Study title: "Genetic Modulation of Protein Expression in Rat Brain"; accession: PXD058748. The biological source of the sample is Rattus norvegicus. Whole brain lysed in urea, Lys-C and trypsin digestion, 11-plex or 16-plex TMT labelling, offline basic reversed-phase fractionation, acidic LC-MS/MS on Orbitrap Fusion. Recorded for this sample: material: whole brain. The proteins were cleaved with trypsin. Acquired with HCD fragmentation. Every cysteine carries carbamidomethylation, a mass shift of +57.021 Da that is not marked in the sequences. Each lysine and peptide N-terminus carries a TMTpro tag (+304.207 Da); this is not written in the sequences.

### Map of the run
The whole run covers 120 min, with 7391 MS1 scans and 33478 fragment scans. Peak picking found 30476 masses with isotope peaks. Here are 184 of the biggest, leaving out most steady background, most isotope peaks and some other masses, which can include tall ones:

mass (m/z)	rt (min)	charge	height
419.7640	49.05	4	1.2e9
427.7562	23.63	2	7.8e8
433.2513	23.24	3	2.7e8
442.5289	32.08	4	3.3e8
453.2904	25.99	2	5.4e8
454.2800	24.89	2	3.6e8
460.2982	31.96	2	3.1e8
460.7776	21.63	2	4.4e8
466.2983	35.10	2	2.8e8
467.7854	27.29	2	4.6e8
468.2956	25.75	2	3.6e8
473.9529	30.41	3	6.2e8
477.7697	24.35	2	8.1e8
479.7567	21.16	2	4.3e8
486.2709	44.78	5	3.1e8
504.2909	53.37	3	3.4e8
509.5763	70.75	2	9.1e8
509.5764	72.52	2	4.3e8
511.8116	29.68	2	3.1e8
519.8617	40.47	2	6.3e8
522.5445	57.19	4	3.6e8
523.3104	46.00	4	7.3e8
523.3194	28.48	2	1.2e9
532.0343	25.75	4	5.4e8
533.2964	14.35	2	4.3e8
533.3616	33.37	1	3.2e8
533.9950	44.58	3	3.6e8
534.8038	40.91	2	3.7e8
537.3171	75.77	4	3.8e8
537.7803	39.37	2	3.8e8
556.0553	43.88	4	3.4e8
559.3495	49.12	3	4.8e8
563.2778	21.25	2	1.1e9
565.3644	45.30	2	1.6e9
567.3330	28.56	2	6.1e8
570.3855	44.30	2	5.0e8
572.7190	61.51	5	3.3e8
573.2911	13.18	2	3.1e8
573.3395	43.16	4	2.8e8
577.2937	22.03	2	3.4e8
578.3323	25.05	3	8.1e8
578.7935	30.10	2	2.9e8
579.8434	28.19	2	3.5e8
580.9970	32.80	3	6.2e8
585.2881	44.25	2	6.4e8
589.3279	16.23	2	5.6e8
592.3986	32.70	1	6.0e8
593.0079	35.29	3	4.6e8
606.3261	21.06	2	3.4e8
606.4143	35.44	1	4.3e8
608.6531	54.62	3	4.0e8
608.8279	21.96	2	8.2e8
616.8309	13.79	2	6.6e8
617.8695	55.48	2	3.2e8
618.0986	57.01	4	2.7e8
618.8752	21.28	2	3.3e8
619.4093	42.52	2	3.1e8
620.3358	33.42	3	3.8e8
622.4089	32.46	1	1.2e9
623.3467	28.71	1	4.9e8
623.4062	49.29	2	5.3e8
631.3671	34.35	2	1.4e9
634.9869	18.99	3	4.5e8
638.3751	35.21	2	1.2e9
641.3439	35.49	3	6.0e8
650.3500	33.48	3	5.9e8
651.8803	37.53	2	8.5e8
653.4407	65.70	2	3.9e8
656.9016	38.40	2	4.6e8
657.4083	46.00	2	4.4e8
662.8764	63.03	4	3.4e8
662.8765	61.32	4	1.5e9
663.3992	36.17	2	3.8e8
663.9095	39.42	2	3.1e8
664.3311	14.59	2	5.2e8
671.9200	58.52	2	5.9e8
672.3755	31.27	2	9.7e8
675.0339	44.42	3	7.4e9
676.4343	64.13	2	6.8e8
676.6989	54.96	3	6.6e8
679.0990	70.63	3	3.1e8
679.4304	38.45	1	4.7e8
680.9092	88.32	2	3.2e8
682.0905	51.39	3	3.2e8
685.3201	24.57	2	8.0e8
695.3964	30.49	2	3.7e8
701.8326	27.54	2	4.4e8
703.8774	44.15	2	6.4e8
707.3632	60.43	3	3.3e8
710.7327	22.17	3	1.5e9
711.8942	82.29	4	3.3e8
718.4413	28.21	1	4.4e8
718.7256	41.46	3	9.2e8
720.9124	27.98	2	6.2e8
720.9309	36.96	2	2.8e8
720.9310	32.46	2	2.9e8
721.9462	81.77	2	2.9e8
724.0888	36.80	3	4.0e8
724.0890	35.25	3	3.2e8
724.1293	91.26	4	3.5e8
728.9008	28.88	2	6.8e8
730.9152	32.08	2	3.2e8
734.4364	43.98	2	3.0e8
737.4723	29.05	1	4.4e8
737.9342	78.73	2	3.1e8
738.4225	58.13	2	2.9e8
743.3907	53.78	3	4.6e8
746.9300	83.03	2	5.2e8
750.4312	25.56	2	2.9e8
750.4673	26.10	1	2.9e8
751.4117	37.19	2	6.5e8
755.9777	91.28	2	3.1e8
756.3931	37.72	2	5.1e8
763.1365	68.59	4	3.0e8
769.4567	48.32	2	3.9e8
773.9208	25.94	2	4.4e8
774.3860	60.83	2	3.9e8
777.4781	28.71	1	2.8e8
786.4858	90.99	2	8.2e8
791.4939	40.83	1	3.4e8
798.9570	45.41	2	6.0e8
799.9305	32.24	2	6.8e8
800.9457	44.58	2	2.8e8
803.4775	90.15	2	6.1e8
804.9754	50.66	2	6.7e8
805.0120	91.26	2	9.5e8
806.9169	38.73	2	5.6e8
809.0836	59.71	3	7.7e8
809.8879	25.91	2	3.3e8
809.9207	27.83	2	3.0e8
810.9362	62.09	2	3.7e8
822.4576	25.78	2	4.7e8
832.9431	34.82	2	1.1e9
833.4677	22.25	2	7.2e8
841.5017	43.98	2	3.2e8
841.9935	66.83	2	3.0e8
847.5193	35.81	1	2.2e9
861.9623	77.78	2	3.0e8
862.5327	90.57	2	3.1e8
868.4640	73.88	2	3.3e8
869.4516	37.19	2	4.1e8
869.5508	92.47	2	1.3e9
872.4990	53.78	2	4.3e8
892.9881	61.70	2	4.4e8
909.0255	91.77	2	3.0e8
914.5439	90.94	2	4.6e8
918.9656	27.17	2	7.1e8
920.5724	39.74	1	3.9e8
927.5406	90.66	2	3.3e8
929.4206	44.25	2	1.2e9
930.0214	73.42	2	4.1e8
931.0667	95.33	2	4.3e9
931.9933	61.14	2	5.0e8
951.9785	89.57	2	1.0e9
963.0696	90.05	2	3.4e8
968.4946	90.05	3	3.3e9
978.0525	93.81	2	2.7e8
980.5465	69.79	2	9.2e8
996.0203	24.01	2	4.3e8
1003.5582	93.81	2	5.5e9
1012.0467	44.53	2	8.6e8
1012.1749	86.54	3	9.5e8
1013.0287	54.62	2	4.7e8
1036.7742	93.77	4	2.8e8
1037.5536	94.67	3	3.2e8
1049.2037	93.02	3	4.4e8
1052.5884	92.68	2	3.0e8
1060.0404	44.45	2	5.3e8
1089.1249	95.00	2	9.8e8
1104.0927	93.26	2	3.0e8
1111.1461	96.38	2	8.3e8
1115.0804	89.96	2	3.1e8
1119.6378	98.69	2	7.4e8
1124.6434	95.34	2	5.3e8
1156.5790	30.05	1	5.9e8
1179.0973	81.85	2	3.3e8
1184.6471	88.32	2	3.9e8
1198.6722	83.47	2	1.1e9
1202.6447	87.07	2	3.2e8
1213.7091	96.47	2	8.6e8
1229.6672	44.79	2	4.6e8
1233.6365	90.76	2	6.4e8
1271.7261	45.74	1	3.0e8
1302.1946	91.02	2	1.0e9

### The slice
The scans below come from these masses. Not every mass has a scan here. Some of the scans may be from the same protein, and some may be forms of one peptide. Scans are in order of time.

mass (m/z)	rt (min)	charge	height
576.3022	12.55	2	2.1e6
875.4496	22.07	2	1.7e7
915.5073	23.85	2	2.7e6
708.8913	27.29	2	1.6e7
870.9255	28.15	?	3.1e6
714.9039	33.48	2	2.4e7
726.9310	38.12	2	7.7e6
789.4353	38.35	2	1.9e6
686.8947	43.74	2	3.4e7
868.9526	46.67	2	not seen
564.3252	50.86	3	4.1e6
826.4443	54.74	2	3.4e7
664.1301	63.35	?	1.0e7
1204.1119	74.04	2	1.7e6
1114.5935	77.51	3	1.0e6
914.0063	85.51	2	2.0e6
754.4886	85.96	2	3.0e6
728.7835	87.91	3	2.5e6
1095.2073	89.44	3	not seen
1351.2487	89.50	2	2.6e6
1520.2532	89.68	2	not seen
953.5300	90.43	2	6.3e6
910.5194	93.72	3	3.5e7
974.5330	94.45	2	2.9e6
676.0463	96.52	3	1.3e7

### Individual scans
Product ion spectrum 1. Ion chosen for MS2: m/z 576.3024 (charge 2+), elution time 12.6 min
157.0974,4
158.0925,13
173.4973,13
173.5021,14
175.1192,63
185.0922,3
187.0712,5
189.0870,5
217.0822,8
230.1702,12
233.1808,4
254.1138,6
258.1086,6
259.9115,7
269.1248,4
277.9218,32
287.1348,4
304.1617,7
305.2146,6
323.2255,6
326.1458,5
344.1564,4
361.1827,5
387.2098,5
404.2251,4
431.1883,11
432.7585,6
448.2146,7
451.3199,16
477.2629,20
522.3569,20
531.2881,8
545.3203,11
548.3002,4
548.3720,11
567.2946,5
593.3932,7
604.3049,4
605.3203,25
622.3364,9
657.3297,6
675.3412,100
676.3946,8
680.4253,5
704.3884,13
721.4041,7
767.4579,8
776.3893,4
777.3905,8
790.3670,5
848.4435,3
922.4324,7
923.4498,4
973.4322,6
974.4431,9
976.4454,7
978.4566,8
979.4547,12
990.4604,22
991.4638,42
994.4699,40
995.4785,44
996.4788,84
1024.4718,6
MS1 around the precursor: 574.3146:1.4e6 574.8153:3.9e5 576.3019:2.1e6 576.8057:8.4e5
Fragment matches:
y1 +R 175.12
y2 +E 304.16
y3 +G 361.18
y4 +S 448.21
y6 +GV 604.30
y7 +A 675.34
y8 +D 790.37
b2 +GD 477.26
b3 +A 548.30
b4 +G 605.32
b5 +V 704.39
b7 +SG 848.44
y1-NH3 158.09
y2-NH3 287.13
y3-NH3 344.16
y4-NH3 431.19
y7-H2O 657.33
a5 676.39
prec-H2O²⁺ 567.29
whole tag 305.21
Candidates, best first: {"GDAGVSGER": "99%"}
Protein: Collagen type IV alpha 2 chain (Col4a2, F1M6Q3)

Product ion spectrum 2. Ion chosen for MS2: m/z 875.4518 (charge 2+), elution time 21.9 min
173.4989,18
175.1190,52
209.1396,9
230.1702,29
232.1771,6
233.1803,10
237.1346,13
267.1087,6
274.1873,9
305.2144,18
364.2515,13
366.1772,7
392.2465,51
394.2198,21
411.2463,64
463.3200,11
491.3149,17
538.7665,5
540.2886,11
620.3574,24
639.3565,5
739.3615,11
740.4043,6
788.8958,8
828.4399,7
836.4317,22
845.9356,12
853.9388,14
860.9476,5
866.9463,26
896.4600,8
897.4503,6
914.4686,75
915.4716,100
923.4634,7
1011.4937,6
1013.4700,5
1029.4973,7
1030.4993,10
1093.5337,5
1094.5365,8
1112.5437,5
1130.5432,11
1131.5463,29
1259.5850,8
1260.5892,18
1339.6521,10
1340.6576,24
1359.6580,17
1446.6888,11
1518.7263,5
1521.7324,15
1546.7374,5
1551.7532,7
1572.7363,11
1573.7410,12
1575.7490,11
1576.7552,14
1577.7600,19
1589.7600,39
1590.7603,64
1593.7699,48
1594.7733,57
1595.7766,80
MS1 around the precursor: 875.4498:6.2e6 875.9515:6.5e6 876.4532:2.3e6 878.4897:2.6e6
Fragment matches:
y1 +R 175.12
y2 +V 274.19
y3 +H 411.25
y4 +E 540.29
y5 +V 639.36
y6 +T 740.40
y8 +SS 914.47
y9 +D 1029.50
y10 +T 1130.54
y11 +E 1259.59
b1 +S 392.25
b2 +V 491.31
b3 +E 620.36
b5 +TD 836.43
b6 +S 923.46
b10 1339.65
y3-NH3 394.22
y8-H2O 896.46
y8-NH3 897.45
y9-H2O 1011.49
b8-H2O 1093.53
a1 364.25
a2 463.32
internal-VEH 366.18
whole tag 305.21
Candidates, best first: {"SVETDSSTVEHVR": "99%"}
Protein: Cytoplasmic FMR1-interacting protein (Cyfip2, A0A0G2JT63)

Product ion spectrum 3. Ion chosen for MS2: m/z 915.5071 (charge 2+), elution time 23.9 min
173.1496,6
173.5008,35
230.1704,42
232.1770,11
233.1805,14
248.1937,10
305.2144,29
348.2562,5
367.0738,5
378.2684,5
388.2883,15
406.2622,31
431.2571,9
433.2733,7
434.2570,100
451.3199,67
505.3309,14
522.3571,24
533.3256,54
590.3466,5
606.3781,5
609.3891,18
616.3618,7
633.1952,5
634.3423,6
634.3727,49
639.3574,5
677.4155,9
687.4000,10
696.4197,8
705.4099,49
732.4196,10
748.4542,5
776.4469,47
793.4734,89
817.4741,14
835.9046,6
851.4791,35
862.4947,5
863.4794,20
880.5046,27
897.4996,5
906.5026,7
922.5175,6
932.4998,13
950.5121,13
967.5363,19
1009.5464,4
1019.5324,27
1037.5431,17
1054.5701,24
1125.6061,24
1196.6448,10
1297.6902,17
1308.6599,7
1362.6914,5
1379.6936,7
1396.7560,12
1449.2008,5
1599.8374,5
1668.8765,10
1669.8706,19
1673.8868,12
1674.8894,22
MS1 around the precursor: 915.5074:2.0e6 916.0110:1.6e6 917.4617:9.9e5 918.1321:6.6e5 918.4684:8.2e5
Fragment matches:
y1 +K 451.32
y2 +A 522.36
y3 +S 609.39
y4 +S 696.42
y5 +P 793.47
y6 +S 880.50
y7 +S 967.54
y8 +S 1054.57
y9 +A 1125.61
y10 +A 1196.64
y11 +T 1297.69
y12 +V 1396.76
b1 +E 434.26
b2 +V 533.33
b3 +T 634.37
b4 +A 705.41
b5 +A 776.45
b6 +S 863.48
b7 +S 950.51
b8 +S 1037.54
b11 +PSS 1308.66
b12 +A 1379.69
y6-H2O 862.49
b3-H2O 616.36
b4-H2O 687.40
b7-H2O 932.50
b8-H2O 1019.53
a1 406.26
a2 505.33
a3 606.38
a4 677.42
a5 748.45
a7 922.52
a8 1009.55
prec-H2O²⁺ 906.50
whole tag 305.21
Candidates, best first: {"EVTAASSSPSSAK": "99%"}
Protein: non-specific serine/threonine protein kinase (Mast4, A0ABK0M1X8)

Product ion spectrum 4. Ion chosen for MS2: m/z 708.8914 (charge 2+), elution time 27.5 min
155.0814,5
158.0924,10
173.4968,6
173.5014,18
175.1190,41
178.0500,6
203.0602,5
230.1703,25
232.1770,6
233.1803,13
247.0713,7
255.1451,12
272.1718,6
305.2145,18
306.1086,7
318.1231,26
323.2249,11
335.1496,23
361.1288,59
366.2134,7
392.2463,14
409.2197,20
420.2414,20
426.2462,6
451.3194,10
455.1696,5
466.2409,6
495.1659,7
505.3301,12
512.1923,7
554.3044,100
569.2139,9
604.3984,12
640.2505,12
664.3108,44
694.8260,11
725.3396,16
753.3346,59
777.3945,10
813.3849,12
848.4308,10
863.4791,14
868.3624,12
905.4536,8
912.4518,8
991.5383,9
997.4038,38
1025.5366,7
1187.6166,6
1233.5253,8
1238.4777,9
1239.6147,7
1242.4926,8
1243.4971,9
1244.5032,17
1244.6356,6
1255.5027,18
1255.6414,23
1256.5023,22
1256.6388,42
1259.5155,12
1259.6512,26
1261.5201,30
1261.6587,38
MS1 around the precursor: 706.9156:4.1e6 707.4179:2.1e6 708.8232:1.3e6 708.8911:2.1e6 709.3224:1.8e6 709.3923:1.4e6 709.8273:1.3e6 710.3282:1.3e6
Fragment matches:
y1 +R 175.12
y2 +P 272.17
y4 +PG 426.25
y6 +AG 554.30
y9 +GSD 813.38
y10 +V 912.45
y11 +L 1025.54
b1 +S 392.25
b2 +L 505.33
b3 +V 604.40
b6 +GSD 863.48
b8 +AG 991.54
y1-NH3 158.09
y2-NH3 255.15
y4-NH3 409.22
y5-NH3 466.24
whole tag 305.21
Candidates, best first: {"SLVGSDAGPGPR": "99%"}
Protein: Complement C1q tumor necrosis factor-related protein 4 (C1qtnf4, A6HN85)

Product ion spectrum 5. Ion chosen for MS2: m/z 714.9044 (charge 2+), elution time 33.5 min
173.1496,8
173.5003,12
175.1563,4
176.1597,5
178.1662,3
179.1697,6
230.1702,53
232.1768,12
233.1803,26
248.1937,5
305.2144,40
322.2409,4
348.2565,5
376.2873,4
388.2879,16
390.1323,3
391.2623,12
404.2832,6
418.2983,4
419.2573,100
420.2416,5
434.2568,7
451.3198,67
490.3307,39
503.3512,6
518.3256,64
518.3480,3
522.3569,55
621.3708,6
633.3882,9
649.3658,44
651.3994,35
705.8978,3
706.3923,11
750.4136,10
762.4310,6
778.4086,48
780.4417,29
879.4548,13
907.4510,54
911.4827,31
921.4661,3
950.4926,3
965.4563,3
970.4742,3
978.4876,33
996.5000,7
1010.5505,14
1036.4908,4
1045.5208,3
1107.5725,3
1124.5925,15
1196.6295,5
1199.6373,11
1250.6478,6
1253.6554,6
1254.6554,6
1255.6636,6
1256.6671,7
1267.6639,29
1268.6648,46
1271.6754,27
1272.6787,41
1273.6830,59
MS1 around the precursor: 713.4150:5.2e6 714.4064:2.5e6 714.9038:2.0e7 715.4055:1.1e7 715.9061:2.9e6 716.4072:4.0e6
Fragment matches:
y1 +K 451.32
y2 +A 522.36
y3 +E 651.40
y4 +E 780.44
y5 +M 911.48
y6 +V 1010.55
b1 +N 419.26
b2 +V 518.33
b3 +M 649.37
b4 +E 778.41
b5 +E 907.45
b6 +A 978.49
y3-H2O 633.39
y4-H2O 762.43
a1 391.26
a2 490.33
a3 621.37
a4 750.41
a5 879.45
a6 950.49
prec-H2O²⁺ 705.90
prec-NH3²⁺ 706.39
internal-MEE 390.13
whole tag 305.21
Candidates, best first: {"NVMEEAK": "99%"}
Protein: Coatomer subunit beta' (Copb2, O35142)

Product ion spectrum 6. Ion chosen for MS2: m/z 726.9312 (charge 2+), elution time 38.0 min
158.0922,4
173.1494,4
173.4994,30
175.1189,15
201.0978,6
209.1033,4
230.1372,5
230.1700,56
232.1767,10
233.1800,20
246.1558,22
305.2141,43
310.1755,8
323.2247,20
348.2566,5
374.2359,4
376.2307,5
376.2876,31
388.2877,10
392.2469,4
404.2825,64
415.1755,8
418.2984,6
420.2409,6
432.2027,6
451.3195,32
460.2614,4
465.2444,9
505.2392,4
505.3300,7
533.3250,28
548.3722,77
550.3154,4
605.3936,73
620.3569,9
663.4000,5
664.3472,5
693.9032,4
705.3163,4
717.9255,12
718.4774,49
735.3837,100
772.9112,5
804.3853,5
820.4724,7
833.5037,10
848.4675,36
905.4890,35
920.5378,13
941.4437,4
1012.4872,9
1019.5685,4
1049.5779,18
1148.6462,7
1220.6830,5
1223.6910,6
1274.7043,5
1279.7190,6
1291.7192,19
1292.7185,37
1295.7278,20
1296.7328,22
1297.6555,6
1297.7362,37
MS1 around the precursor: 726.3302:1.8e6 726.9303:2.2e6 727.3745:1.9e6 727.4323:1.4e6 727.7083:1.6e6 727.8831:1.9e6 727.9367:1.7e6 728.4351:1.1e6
Fragment matches:
y1 +K 451.32
y2 +P 548.37
y3 +G 605.39
y4 +L 718.48
y5 +D 833.50
y6 +S 920.54
y7 +E 1049.58
b1 +V 404.28
b2 +E 533.33
b3 +S 620.36
b4 +D 735.38
b5 +L 848.47
b6 +G 905.49
a1 376.29
a2 505.33
a5 820.47
prec-H2O²⁺ 717.93
whole tag 305.21
Candidates, best first: {"VESDLGPK": "99%"}
Protein: Heparan sulfate proteoglycan 2 (Hspg2, F1LTJ5)

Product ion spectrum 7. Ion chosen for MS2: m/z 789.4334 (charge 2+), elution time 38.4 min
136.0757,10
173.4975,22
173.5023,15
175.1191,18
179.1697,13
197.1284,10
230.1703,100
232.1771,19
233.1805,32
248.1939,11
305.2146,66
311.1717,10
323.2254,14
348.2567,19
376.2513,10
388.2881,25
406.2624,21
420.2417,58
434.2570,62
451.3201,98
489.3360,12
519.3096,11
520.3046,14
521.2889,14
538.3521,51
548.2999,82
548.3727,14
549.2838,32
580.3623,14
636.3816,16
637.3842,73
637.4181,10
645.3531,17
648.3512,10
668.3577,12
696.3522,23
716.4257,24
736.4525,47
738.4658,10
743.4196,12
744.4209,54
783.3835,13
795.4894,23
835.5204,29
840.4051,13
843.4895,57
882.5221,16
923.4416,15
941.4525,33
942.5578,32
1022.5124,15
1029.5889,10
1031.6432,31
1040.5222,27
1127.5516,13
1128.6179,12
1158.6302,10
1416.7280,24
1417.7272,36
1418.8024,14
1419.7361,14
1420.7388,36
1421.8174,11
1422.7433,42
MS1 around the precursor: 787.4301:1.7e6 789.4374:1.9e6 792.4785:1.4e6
Fragment matches:
y1 +K 451.32
y2 +S 538.35
y3 +V 637.42
y4 +T 738.47
y5 +G 795.49
y6 +S 882.52
y7 +F 1029.59
y8 +E 1158.63
b1 +D 420.24
b2 +E 549.28
b3 +F 696.35
b4 +S 783.38
b5 +G 840.41
b6 +T 941.45
b7 +V 1040.52
b8 +S 1127.55
b6-H2O 923.44
b7-H2O 1022.51
a2 521.29
a3 668.36
whole tag 305.21
Candidates, best first: {"DEFSGTVSK": "99%"}
Protein: Stonin-2 (Ston2, D4AB66)
Likely also present: ENPVVVGEK, charge 2, m/z 789.97; its peaks: b2 548.30, y2 580.36, y3 637.38, b3 645.35, y4 736.45, b4 744.42, y5 835.52, b5 843.49, b6 942.56, y7 1031.64, b8 1128.62

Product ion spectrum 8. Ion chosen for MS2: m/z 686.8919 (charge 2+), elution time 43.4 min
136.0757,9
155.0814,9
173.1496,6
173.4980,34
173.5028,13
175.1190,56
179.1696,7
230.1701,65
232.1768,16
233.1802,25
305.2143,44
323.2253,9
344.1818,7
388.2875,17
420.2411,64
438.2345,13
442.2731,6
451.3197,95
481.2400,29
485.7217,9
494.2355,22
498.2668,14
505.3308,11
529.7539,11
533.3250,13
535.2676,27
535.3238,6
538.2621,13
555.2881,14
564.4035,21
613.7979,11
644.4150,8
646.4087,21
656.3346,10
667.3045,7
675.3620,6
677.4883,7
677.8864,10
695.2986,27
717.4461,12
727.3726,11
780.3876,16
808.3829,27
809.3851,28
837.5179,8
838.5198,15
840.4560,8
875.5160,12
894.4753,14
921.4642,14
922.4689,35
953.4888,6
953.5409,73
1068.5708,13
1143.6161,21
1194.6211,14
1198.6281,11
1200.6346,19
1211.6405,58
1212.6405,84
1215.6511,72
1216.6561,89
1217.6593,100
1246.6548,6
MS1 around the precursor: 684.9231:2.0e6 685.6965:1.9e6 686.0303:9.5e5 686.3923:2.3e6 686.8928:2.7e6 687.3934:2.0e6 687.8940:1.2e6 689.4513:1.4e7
Fragment matches:
y1 +R 175.12
y4 +PPE 498.27
y5 +G 555.29
y6 +T 656.33
y7 +A 727.37
y8 +L 840.46
y9 +L 953.54
b1 +D 420.24
b2 +L 533.33
b3 +L 646.41
b4 +A 717.45
b6 +TG 875.52
y4-NH3 481.24
y5-NH3 538.26
a2 505.33
prec-H2O²⁺ 677.89
whole tag 305.21
Candidates, best first: {"DLLATGPPER": "99%"}
Protein: Kinesin-like protein (Kifc2, A0A0G2K857)

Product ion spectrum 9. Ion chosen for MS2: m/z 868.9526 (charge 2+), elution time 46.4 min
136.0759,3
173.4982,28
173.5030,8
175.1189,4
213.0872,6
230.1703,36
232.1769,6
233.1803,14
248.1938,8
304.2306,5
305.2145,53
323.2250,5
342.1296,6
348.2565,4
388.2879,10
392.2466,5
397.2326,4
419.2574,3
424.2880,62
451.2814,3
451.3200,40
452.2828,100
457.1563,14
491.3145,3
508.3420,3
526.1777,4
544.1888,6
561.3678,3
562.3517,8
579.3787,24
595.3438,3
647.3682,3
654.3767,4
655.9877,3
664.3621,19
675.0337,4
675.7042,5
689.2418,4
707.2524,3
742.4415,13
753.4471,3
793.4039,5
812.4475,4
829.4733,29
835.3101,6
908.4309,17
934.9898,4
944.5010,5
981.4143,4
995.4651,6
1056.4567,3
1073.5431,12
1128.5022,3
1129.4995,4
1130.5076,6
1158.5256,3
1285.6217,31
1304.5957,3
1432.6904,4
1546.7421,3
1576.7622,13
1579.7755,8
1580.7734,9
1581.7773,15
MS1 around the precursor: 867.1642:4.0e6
Fragment matches:
y1 +K 451.32
y2 +Q 579.38
y3 +Y 742.44
y4 +S 829.47
y5 +D 944.50
y6 +E 1073.54
y8 +PD 1285.62
b1 +F 452.28
b3 +PD 664.36
b4 +E 793.40
b5 +D 908.43
b6 +S 995.47
b7 +Y 1158.53
y2-H2O 561.37
y2-NH3 562.35
y4-NH3 812.45
a1 424.29
internal-PD 213.09
internal-PDE 342.13
internal-PDED 457.16
internal-PDEDS 544.19
internal-PDEDSY 707.25
Y immonium 136.08
whole tag 305.21
Candidates, best first: {"FPDEDSYQK": "99%"}
Protein: Phosphofurin acidic cluster sorting protein 1 (Pacs1, O88588)

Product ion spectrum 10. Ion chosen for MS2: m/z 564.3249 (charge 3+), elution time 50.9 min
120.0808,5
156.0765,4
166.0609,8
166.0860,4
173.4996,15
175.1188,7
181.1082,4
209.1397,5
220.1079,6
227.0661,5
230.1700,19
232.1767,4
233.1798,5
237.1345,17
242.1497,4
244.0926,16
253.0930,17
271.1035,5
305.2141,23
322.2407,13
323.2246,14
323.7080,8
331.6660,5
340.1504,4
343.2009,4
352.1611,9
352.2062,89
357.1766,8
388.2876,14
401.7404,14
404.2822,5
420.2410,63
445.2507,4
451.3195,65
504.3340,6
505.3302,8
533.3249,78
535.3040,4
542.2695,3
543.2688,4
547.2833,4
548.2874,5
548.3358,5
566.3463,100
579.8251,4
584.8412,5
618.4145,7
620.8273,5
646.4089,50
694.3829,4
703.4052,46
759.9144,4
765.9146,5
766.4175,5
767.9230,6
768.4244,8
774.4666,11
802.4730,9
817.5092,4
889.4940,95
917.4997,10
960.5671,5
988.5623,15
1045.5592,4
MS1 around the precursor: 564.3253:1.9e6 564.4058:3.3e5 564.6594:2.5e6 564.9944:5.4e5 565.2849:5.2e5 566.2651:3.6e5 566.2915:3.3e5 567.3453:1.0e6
Fragment matches:
y1 +K 451.32
y2 +D 566.35
y3 +H 703.41
y3²⁺ 352.21
y4 +V 802.47
y4²⁺ 401.74
y5 +D 917.50
y6 +Q 1045.56
y7²⁺ +L 579.83
b1 +D 420.24
b2 +I 533.32
b3 +L 646.41
b4 +Q 774.47
b5 +D 889.49
b6 +V 988.56
b8²⁺ +HD 620.83
y2-H2O 548.34
y3-H2O²⁺ 343.20
a2 505.33
a3 618.41
a6 960.57
internal-VH-CO 209.14
internal-VH 237.13
internal-LQ 242.15
internal-QD 244.09
internal-HD 253.09
internal-DVH 352.16
internal-LQD 357.18
whole tag 305.21
Candidates, best first: {"DILQDVHDK": "99%"}
Protein: Nucleoporin 205 (Nup205, A0A8I5ZJ67)

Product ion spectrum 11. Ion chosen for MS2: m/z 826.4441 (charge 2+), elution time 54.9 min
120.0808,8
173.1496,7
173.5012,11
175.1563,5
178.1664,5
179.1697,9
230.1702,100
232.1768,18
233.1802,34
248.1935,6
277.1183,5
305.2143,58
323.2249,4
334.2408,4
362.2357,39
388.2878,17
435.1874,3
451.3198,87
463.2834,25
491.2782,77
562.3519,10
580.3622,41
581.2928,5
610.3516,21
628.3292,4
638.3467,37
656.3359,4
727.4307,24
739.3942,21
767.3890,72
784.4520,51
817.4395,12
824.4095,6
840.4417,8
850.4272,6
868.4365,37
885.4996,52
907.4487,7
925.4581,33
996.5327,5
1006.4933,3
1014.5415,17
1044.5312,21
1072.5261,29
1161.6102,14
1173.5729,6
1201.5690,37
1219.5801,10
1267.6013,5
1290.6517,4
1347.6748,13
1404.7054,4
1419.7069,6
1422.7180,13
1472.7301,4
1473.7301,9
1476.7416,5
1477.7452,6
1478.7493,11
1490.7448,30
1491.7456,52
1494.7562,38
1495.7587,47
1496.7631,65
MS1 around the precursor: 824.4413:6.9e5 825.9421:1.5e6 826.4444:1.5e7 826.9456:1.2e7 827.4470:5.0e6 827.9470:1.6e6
Fragment matches:
y1 +K 451.32
y2 +E 580.36
y3 +F 727.43
y4 +G 784.45
y5 +T 885.50
y6 +E 1014.54
y7 +F 1161.61
y8 +E 1290.65
b1 +G 362.24
b2 +E 491.28
b3 +F 638.35
b4 +E 767.39
b5 +T 868.44
b6 +G 925.46
b7 +F 1072.53
b8 +E 1201.57
y2-H2O 562.35
y6-H2O 996.53
b5-H2O 850.43
b6-H2O 907.45
a1 334.24
a2 463.28
a3 610.35
a4 739.39
a5 840.44
a7 1044.53
a8 1173.57
prec-H2O²⁺ 817.44
internal-EF 277.12
internal-FETG 435.19
F immonium 120.08
whole tag 305.21
Candidates, best first: {"GEFETGFEK": "99%"}
Protein: G1 to S phase transition 1 (Gspt1, M0RC00)

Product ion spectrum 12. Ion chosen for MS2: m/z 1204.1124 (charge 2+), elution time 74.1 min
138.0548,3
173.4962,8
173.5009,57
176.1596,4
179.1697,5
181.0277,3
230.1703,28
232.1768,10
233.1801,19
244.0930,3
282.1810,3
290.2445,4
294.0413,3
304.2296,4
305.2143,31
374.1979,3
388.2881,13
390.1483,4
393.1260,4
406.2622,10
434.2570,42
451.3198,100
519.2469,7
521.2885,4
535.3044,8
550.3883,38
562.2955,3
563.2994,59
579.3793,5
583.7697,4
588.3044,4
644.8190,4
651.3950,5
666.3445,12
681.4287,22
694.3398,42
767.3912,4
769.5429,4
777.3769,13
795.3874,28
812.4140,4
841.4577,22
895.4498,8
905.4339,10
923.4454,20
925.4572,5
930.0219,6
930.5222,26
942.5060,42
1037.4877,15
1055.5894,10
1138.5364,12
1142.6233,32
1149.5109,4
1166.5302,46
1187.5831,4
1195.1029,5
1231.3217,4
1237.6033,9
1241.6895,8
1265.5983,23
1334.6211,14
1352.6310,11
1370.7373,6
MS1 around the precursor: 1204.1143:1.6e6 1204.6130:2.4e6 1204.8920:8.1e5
Fragment matches:
y1 +K 451.32
y2 +V 550.39
y3 +M 681.43
y4 +C 841.46
y5 +T 942.51
y6 +I 1055.59
y7 +S 1142.62
y8 +V 1241.69
y9 +E 1370.74
b1 +E 434.26
b2 +E 563.30
b3 +M 694.34
b4 +T 795.39
b5 +Q 923.45
b6 +N 1037.49
b7 +E 1166.53
b8 +V 1265.60
b9 +S 1352.63
b4-H2O 777.38
b5-H2O 905.43
b7-NH3 1149.51
b9-H2O 1334.62
a1 406.26
a2 535.30
a3 666.34
a4 767.39
a5 895.45
a7 1138.54
a8 1237.60
prec-H2O²⁺ 1195.10
internal-NE 244.09
internal-TCM 393.13
whole tag 305.21
Candidates, best first: {"EEMTQNEVSITCMVK": "99%"}
Protein: Ig gamma-1 chain C region (P20759)

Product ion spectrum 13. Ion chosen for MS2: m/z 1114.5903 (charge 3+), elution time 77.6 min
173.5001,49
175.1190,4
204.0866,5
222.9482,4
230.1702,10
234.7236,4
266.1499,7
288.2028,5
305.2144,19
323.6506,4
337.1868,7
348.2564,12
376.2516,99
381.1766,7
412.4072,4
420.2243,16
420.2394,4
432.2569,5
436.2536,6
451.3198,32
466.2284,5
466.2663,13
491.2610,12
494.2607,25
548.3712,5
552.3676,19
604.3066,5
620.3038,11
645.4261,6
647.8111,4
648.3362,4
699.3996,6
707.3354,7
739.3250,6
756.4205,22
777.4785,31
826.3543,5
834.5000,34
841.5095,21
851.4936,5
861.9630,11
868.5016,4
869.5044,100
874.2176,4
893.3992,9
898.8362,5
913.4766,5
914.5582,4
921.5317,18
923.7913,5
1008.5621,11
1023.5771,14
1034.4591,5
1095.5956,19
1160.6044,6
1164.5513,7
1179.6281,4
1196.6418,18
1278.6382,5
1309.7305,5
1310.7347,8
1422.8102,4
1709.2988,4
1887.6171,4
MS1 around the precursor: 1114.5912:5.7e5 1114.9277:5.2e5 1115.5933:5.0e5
Fragment matches:
y1 +K 451.32
y2 +T 552.37
y4 +PQ 777.48
y5 +G 834.50
y6 +S 921.53
y7 +S 1008.56
y8 +S 1095.60
y9 +T 1196.64
y10 +L 1309.73
y11 +L 1422.81
b1 +A 376.25
b4 +PPE 699.40
b5 +G 756.42
b6 +L 869.50
b8 +PG 1023.58
b6-H2O 851.49
a1 348.26
a6 841.51
internal-PPA 266.15
internal-PPAA 337.19
internal-PPEG 381.18
internal-PGPPA 420.22
internal-PPAAE 466.23
internal-PGPPAA 491.26
internal-PPEGL 494.26
whole tag 305.21
Candidates, best first: {"APPEGLPGPPAAESGESALLTSSSGPQTK": "99%"}
Protein: Formin 2 (Fmn2, A0A8I6AUE2)

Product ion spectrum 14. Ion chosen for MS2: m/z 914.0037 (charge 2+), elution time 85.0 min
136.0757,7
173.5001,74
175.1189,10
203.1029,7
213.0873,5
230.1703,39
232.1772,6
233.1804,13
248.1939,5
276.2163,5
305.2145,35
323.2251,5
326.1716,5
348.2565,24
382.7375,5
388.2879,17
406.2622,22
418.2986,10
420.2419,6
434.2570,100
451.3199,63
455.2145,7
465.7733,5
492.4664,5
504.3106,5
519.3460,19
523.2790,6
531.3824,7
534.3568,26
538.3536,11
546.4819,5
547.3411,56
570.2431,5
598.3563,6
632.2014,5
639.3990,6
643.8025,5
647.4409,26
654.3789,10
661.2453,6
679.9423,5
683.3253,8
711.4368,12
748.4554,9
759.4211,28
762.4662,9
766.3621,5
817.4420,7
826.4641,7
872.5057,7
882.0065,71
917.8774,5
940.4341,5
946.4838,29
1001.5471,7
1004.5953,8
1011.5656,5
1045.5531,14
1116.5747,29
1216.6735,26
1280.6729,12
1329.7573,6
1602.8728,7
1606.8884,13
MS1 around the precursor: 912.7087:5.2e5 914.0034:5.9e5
Fragment matches:
y1 +K 451.32
y2 +M[Oxidation] 598.36
y3 +L 711.44
y4 +D 826.46
y8 1280.67
b1 +E 434.26
b2 +L 547.34
b4 +PD 759.42
b5 +L 872.51
b6 +E 1001.55
b7 +D 1116.57
y2-CH4SO 534.36
y3-CH4SO 647.44
y4-CH4SO 762.47
y6-CH4SO 1004.60
y8-CH4SO 1216.67
y9-CH4SO 1329.76
a1 406.26
a2 519.35
prec-CH4SO²⁺ 882.01
internal-LPD 326.17
internal-PDLE 455.21
internal-PDLED 570.24
internal-PDLEDL 683.33
whole tag 305.21
Candidates, best first: {"ELPDLEDLM[Oxidation]K": "99%"}
Protein: Glyoxalase domain-containing protein 4 (Glod4, Q5I0D1)

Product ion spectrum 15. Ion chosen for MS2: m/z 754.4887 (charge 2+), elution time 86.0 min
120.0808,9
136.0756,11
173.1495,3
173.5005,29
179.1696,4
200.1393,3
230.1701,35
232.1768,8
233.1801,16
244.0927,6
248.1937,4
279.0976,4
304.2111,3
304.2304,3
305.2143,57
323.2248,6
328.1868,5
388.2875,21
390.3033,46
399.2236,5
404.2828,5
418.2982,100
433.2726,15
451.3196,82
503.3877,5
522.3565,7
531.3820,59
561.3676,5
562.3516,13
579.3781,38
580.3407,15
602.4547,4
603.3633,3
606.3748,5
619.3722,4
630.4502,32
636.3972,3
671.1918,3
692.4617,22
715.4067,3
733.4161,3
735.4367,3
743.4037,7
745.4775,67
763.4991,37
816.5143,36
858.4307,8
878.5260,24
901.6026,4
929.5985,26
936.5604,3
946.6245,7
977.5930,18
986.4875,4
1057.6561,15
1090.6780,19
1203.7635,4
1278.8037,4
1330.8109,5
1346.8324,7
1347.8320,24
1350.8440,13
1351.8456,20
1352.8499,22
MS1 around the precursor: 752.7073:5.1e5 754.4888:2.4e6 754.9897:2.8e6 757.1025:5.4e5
Fragment matches:
y1 +K 451.32
y2 +Q 579.38
y3 +L 692.46
y4 +A 763.50
y5 +D 878.53
y6 +V 977.59
y7 +L 1090.68
b1 +I 418.30
b2 +L 531.38
b3 +V 630.45
b4 +D 745.48
b5 +A 816.51
b6 +L 929.60
b7 +Q 1057.66
y2-H2O 561.37
y2-NH3 562.35
a1 390.30
a2 503.39
a3 602.45
a6 901.60
internal-LVD 328.19
internal-LVDA 399.22
whole tag 305.21
Candidates, best first: {"ILVDALQK": "99%"}
Protein: Renin receptor (Atp6ap2, Q6AXS4)

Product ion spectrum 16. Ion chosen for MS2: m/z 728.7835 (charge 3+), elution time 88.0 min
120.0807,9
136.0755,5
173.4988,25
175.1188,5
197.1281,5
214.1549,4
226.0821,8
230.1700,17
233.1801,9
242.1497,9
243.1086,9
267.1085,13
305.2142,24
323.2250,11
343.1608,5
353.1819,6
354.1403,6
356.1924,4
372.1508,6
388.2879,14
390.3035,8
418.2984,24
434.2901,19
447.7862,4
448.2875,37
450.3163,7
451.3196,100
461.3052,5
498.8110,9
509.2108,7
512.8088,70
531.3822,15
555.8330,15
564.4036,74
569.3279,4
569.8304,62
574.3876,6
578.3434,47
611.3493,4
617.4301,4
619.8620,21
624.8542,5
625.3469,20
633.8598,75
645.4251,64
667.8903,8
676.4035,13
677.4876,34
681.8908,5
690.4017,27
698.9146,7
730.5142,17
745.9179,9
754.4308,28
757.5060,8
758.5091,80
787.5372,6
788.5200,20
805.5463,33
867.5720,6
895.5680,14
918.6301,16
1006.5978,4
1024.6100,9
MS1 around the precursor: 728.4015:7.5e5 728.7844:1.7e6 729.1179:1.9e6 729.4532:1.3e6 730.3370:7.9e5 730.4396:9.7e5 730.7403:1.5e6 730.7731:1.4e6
Fragment matches:
y1 +K 451.32
y2 +I 564.40
y3 +I 677.49
y4 +Q 805.55
y5 +I 918.63
b1 +L 418.30
b2 +L 531.38
b3 +N 645.43
b4 +L 758.51
b5 +H 895.57
b5²⁺ 448.29
b6 +E 1024.61
b6²⁺ 512.81
b7²⁺ +N 569.83
b8²⁺ +Q 633.86
b9²⁺ +I 690.40
b10²⁺ +Q 754.43
y1-NH3 434.29
y4-H2O 787.54
y4-NH3 788.52
b6-H2O 1006.60
b8-H2O²⁺ 624.85
b8-NH3²⁺ 625.35
b9-NH3²⁺ 681.89
b10-NH3²⁺ 745.92
a1 390.30
a3 617.43
a4 730.51
a5 867.57
internal-QI-CO 214.15
internal-QI 242.15
internal-NQ 243.11
internal-HE 267.11
internal-ENQ-H2O 354.14
internal-NQI 356.19
internal-ENQ 372.15
internal-HENQ 509.21
whole tag 305.21
Candidates, best first: {"LLNLHENQIQIIK": "99%"}
Protein: Leucine rich repeat containing 4C (Predicted), isoform CRA_a (Lrrc4c, A6HNL6)

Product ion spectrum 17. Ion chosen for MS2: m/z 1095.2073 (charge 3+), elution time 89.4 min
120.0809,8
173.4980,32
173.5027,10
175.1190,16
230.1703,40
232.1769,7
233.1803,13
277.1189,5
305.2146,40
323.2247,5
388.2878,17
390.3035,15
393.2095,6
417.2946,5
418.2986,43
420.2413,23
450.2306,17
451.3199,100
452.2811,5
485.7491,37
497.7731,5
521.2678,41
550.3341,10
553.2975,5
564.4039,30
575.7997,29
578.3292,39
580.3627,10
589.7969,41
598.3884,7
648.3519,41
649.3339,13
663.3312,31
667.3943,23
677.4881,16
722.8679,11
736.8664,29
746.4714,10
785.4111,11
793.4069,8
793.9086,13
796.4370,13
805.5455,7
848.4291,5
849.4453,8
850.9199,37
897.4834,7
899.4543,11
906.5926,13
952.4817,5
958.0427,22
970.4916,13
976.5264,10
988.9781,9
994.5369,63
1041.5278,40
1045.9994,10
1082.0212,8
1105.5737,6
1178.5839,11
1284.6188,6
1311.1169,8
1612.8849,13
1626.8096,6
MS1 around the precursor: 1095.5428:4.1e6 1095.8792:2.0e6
Fragment matches:
y1 +K 451.32
y2 +E 580.36
y3 +S 667.39
y4 +E 796.44
y5 +T 897.48
y6 +P 994.54
y6²⁺ 497.77
b1 +D 420.24
b3 +ID 648.35
b4 +H 785.41
b4²⁺ 393.21
b5 +N 899.45
b5²⁺ 450.23
b6 +A 970.49
b6²⁺ 485.75
b7 +A 1041.53
b7²⁺ 521.27
b8 +H 1178.58
b8²⁺ 589.80
b9²⁺ +F 663.33
b10²⁺ +F 736.87
b11²⁺ +L 793.41
b12²⁺ +D 850.92
b14²⁺ +FE 988.98
b15²⁺ +N 1046.00
y6-H2O 976.53
y7-NH3 1105.57
b6-H2O 952.48
internal-FE 277.12
F immonium 120.08
whole tag 305.21
b11²⁺ isotope 793.91
Candidates, best first: {"DIDHNAAHFFLDFENAQPTESEK": "99%"}
Protein: Similar to 0910001A06Rik protein (Predicted), isoform CRA_b (Cyrib, A6HRP7)

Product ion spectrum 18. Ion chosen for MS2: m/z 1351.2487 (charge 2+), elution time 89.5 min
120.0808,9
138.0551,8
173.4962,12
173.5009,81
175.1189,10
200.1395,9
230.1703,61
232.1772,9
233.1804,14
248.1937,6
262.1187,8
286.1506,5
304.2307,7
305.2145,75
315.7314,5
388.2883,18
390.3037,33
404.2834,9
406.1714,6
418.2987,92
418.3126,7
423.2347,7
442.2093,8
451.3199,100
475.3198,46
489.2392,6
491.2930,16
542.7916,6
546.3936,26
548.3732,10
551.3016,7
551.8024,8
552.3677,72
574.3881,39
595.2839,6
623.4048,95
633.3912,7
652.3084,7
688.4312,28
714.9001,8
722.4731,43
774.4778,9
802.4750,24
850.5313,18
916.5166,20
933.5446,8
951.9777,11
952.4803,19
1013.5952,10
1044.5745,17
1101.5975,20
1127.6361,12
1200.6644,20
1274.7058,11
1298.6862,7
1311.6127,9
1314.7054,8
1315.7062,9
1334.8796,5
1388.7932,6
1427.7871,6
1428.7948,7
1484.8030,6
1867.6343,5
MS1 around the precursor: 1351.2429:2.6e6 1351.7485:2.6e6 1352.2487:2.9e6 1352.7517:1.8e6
Fragment matches:
y1 +K 451.32
y2 +T 552.37
y3 +A 623.40
y4 +V 722.47
y5 +Q 850.53
y6 +Y 1013.60
y7 +N 1127.64
y8 +F 1274.71
b1 +L 418.30
b2 +G 475.32
b3 +V 574.39
b4 +N 688.43
b5 +N 802.48
b6 +N 916.52
b7 +Q 1044.57
b8 +G 1101.60
b9 +V 1200.66
b10 +N 1314.71
b11 +I 1427.79
y10-NH3 1484.80
a1 390.30
a3 546.39
a5 774.48
internal-FN 262.12
internal-NYQ 406.17
F immonium 120.08
whole tag 305.21
b10 isotope 1315.71
b11 isotope 1428.79
Candidates, best first: {"LGVNNNQGVNIFNYQVATK": "99%"}
Protein: Ankyrin repeat and FYVE domain containing 1 (Ankfy1, A0A8I5Y6Q8)

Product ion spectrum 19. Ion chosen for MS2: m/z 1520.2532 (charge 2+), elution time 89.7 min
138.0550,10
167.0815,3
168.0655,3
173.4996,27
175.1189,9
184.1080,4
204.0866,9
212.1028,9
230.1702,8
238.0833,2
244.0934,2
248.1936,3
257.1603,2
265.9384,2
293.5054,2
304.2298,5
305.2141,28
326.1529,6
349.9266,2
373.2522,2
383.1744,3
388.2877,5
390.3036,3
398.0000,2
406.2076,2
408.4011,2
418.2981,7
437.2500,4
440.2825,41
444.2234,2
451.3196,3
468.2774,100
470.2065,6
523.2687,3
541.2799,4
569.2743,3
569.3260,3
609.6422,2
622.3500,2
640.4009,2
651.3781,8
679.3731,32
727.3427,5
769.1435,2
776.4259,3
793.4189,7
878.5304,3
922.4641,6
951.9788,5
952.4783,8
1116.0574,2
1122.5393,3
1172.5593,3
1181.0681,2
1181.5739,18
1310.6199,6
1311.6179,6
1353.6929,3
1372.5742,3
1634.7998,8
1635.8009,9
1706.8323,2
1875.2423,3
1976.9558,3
Fragment matches:
y1 +R 175.12
y3 +YV 437.25
y6 +NLE 793.42
y7 +E 922.46
y9 +AE 1122.54
y11 +ST 1310.62
y14 +PNL 1634.80
y22²⁺ 1181.07
b1 +Y 468.28
b3 +PN 679.37
b4 +P 776.43
y2-NH3 257.16
y22-NH3²⁺ 1172.56
a1 440.28
a3 651.38
internal-PN-CO 184.11
internal-PN 212.10
internal-EN 244.09
internal-PPM 326.15
internal-PPMG 383.17
internal-PNPP 406.21
internal-PPMGS 470.21
internal-PPMGSV 569.27
whole tag 305.21
y11 isotope 1311.62
y14 isotope 1635.80
Candidates, best first: {"YPNPPMGSVSAPNLSTAEENLEYVR": "90%"}
Protein: Crk-like protein (Crkl, Q5U2U2)

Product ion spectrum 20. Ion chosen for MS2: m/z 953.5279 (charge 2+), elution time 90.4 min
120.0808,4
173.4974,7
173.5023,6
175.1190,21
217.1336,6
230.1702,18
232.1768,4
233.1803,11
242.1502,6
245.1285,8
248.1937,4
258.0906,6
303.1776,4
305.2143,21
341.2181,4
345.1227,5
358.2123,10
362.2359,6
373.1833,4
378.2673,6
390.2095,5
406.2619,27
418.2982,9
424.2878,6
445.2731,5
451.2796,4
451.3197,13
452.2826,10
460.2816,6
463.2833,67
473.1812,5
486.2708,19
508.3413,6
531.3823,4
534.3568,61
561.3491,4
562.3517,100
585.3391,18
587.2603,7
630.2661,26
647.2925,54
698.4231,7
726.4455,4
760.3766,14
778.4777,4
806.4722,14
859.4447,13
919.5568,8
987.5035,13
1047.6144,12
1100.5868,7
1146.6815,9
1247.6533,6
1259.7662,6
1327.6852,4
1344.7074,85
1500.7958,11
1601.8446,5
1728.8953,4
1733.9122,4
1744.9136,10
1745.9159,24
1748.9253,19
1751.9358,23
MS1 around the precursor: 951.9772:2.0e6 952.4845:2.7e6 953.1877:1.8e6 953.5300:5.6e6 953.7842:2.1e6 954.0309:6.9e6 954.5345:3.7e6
Fragment matches:
y1 +R 175.12
y2 +Q 303.18
y3 +S 390.21
y5 +PC 647.29
y6 +I 760.38
y7 +V 859.44
y8 +Q 987.50
y9 +L 1100.59
y10 +F 1247.65
y11 +P 1344.71
y13 +GV 1500.80
b1 +T 406.26
b2 +G 463.28
b3 +V 562.35
b5 +PF 806.47
b6 +L 919.56
b7 +Q 1047.61
b8 +V 1146.68
b9 +I 1259.77
y3-NH3 373.18
y5-NH3 630.27
y11-NH3 1327.69
b2-H2O 445.27
a1 378.27
a3 534.36
a5 778.48
internal-PF-CO 217.13
internal-LQ 242.15
internal-PF 245.13
internal-PC 258.09
internal-LQV 341.22
internal-PCS 345.12
internal-PFL 358.21
internal-PCSQ 473.18
internal-PFLQ 486.27
internal-PFLQV 585.34
internal-PFLQVI 698.42
F immonium 120.08
whole tag 305.21
Candidates, best first: {"TGVPFLQVIPCSQR": "99%"}
Protein: WD repeat domain 11 (Wdr11, A0A8I6ACB1)

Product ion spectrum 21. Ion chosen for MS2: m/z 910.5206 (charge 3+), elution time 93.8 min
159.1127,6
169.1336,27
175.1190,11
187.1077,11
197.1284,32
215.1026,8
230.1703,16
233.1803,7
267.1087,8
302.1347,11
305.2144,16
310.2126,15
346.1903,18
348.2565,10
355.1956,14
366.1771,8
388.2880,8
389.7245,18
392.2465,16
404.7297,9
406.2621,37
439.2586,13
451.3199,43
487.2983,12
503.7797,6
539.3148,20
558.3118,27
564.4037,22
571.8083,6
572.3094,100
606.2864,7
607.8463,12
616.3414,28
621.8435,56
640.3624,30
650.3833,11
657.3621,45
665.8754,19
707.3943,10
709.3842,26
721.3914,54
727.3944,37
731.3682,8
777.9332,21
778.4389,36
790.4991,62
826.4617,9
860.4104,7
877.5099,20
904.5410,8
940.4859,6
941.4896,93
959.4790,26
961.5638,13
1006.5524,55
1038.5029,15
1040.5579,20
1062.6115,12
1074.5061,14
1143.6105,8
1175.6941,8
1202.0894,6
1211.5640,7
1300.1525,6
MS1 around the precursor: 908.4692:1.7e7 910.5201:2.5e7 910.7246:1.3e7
Fragment matches:
y1 +K 451.32
y2 +L 564.40
y4 +PE 790.50
y5 +N 904.54
y6 +G 961.56
y7 +T 1062.61
y8 +L 1175.69
b1 +T 406.26
b3 +PF 650.38
b4 +Q 778.44
b5 +V 877.51
b6 +E 1006.55
b7 +H 1143.61
b7²⁺ 572.31
b8²⁺ +V 621.84
b9²⁺ +A 657.36
b10²⁺ +Q 721.39
b11²⁺ +L 777.93
internal-EH 267.11
internal-VEH 366.18
whole tag 305.21
Candidates, best first: {"TPFQVEHVAQLLTGNPELK": "99%"}
Protein: m7GpppX diphosphatase (Dcps, A0A8J8XPQ6)

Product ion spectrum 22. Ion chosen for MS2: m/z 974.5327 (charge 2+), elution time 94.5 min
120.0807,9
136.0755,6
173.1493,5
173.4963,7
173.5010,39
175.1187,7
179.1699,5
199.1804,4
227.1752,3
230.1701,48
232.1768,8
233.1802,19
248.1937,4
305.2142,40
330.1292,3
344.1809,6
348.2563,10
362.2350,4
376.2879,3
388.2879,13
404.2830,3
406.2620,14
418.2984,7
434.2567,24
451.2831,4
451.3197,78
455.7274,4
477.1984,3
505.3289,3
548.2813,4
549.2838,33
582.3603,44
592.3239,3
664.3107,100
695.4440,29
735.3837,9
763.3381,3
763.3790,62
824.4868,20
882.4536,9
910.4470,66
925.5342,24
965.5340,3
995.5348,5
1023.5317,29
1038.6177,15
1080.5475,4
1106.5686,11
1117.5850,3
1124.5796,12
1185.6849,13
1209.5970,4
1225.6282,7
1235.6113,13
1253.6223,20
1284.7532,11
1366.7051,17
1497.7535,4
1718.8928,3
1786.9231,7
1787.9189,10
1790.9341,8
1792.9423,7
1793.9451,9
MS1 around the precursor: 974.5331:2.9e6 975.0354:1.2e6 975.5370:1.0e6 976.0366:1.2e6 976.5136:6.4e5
Fragment matches:
y1 +K 451.32
y2 +M 582.36
y3 +L 695.44
y4 +E 824.49
y5 +T 925.53
y6 +L 1038.62
y7 +F 1185.68
y8 +V 1284.75
b1 +E 434.26
b2 +D 549.28
b3 +D 664.31
b4 +V 763.38
b5 +F 910.45
b6 +L 1023.53
b7 +T 1124.58
b8 +E 1253.62
b9 +L 1366.71
b10 +M 1497.75
b7-H2O 1106.57
b8-H2O 1235.61
a1 406.26
a4 735.38
a5 882.45
a6 995.53
a8 1225.63
prec-H2O²⁺ 965.53
internal-DDV 330.13
internal-LTE 344.18
internal-DDVF 477.20
F immonium 120.08
whole tag 305.21
Candidates, best first: {"EDDVFLTELMK": "99%"}
Protein: Ankyrin repeat and FYVE domain containing 1 (Ankfy1, A0A8I5Y6Q8)

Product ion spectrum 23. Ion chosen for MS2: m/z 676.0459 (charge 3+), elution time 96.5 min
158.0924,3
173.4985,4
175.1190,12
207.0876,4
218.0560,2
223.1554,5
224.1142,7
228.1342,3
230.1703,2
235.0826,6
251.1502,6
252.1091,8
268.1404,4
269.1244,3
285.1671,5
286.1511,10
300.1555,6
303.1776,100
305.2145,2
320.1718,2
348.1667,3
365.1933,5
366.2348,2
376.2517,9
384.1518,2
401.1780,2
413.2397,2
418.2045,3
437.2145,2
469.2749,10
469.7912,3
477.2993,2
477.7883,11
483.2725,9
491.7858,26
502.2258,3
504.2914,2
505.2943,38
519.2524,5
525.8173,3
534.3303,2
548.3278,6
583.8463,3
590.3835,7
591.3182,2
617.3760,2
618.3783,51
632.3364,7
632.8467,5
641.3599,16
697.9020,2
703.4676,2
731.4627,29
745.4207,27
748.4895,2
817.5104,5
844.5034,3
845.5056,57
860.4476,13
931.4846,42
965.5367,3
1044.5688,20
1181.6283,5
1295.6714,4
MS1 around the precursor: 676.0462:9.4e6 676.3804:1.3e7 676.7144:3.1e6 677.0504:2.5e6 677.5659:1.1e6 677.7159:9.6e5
Fragment matches:
y1 +R 175.12
y2 +Q 303.18
y3 +D 418.20
y4 +T 519.25
y5 +L 632.34
y6 +L 745.42
y7 +D 860.45
y8 +A 931.48
y9 +L 1044.57
y10 +H 1181.63
y10²⁺ 591.32
y11 +N 1295.67
b1 +A 376.25
b2 +E 505.29
b3 +I 618.38
b4 +I 731.46
b5 +N 845.51
b6²⁺ +H 491.79
b7²⁺ +L 548.33
b8²⁺ +A 583.85
b9²⁺ +D 641.36
b10²⁺ +L 697.90
y1-NH3 158.09
y2-H2O 285.17
y2-NH3 286.15
y3-NH3 401.18
y4-NH3 502.23
b6-NH3 965.54
b6-NH3²⁺ 483.27
b9-NH3²⁺ 632.85
a2 477.30
a3 590.38
a4 703.47
a5 817.51
internal-HL-CO 223.16
internal-NH-CO 224.11
internal-IN 228.13
internal-HL 251.15
internal-NH 252.11
internal-LAD 300.16
internal-INH 365.19
internal-LADL 413.24
internal-HLAD 437.21
whole tag 305.21
Candidates, best first: {"AEIINHLADLLTDQR": "99%"}
Protein: Delta-1-pyrroline-5-carboxylate synthase (Aldh18a1, A0A8I6AAN3)

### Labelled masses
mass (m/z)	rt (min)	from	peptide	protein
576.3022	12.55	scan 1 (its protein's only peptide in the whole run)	GDAGVSGER	Col4a2 (rests on one peptide)
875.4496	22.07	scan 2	SVETDSSTVEHVR	Cyfip2
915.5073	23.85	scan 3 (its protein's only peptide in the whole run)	EVTAASSSPSSAK	Mast4 (rests on one peptide)
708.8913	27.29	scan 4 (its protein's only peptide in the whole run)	SLVGSDAGPGPR	C1qtnf4 (rests on one peptide)
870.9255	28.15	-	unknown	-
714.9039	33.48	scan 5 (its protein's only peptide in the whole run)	NVMEEAK	Copb2 (rests on one peptide)
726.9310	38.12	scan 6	VESDLGPK	Hspg2
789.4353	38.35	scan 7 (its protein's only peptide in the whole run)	DEFSGTVSK	Ston2 (rests on one peptide)
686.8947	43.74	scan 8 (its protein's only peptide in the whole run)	DLLATGPPER	Kifc2 (rests on one peptide)
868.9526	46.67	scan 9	FPDEDSYQK	Pacs1
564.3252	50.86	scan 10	DILQDVHDK	Nup205
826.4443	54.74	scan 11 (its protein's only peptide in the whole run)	GEFETGFEK	Gspt1 (rests on one peptide)
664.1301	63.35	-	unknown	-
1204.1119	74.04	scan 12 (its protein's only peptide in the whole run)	EEMTQNEVSITCMVK	Ig gamma-1 chain C region (P20759) (rests on one peptide)
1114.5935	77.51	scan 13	APPEGLPGPPAAESGESALLTSSSGPQTK	Fmn2
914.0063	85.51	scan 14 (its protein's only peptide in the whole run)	ELPDLEDLM[Oxidation]K	Glod4 (rests on one peptide)
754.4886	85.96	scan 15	ILVDALQK	Atp6ap2
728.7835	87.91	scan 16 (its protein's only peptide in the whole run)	LLNLHENQIQIIK	Lrrc4c (rests on one peptide)
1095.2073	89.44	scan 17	DIDHNAAHFFLDFENAQPTESEK	Cyrib
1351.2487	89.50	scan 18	LGVNNNQGVNIFNYQVATK	Ankfy1
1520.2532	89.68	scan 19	YPNPPMGSVSAPNLSTAEENLEYVR	Crkl
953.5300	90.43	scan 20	TGVPFLQVIPCSQR	Wdr11
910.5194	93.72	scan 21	TPFQVEHVAQLLTGNPELK	Dcps
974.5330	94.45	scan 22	EDDVFLTELMK	Ankfy1
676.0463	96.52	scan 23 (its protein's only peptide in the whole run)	AEIINHLADLLTDQR	Aldh18a1 (rests on one peptide)

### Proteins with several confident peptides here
- Scans 18 and 22: 2 peptides of Ankyrin repeat and FYVE domain containing 1 (Ankfy1, A0A8I5Y6Q8). These scans cover residues 140-150 and 1080-1098 of its 1179 residues.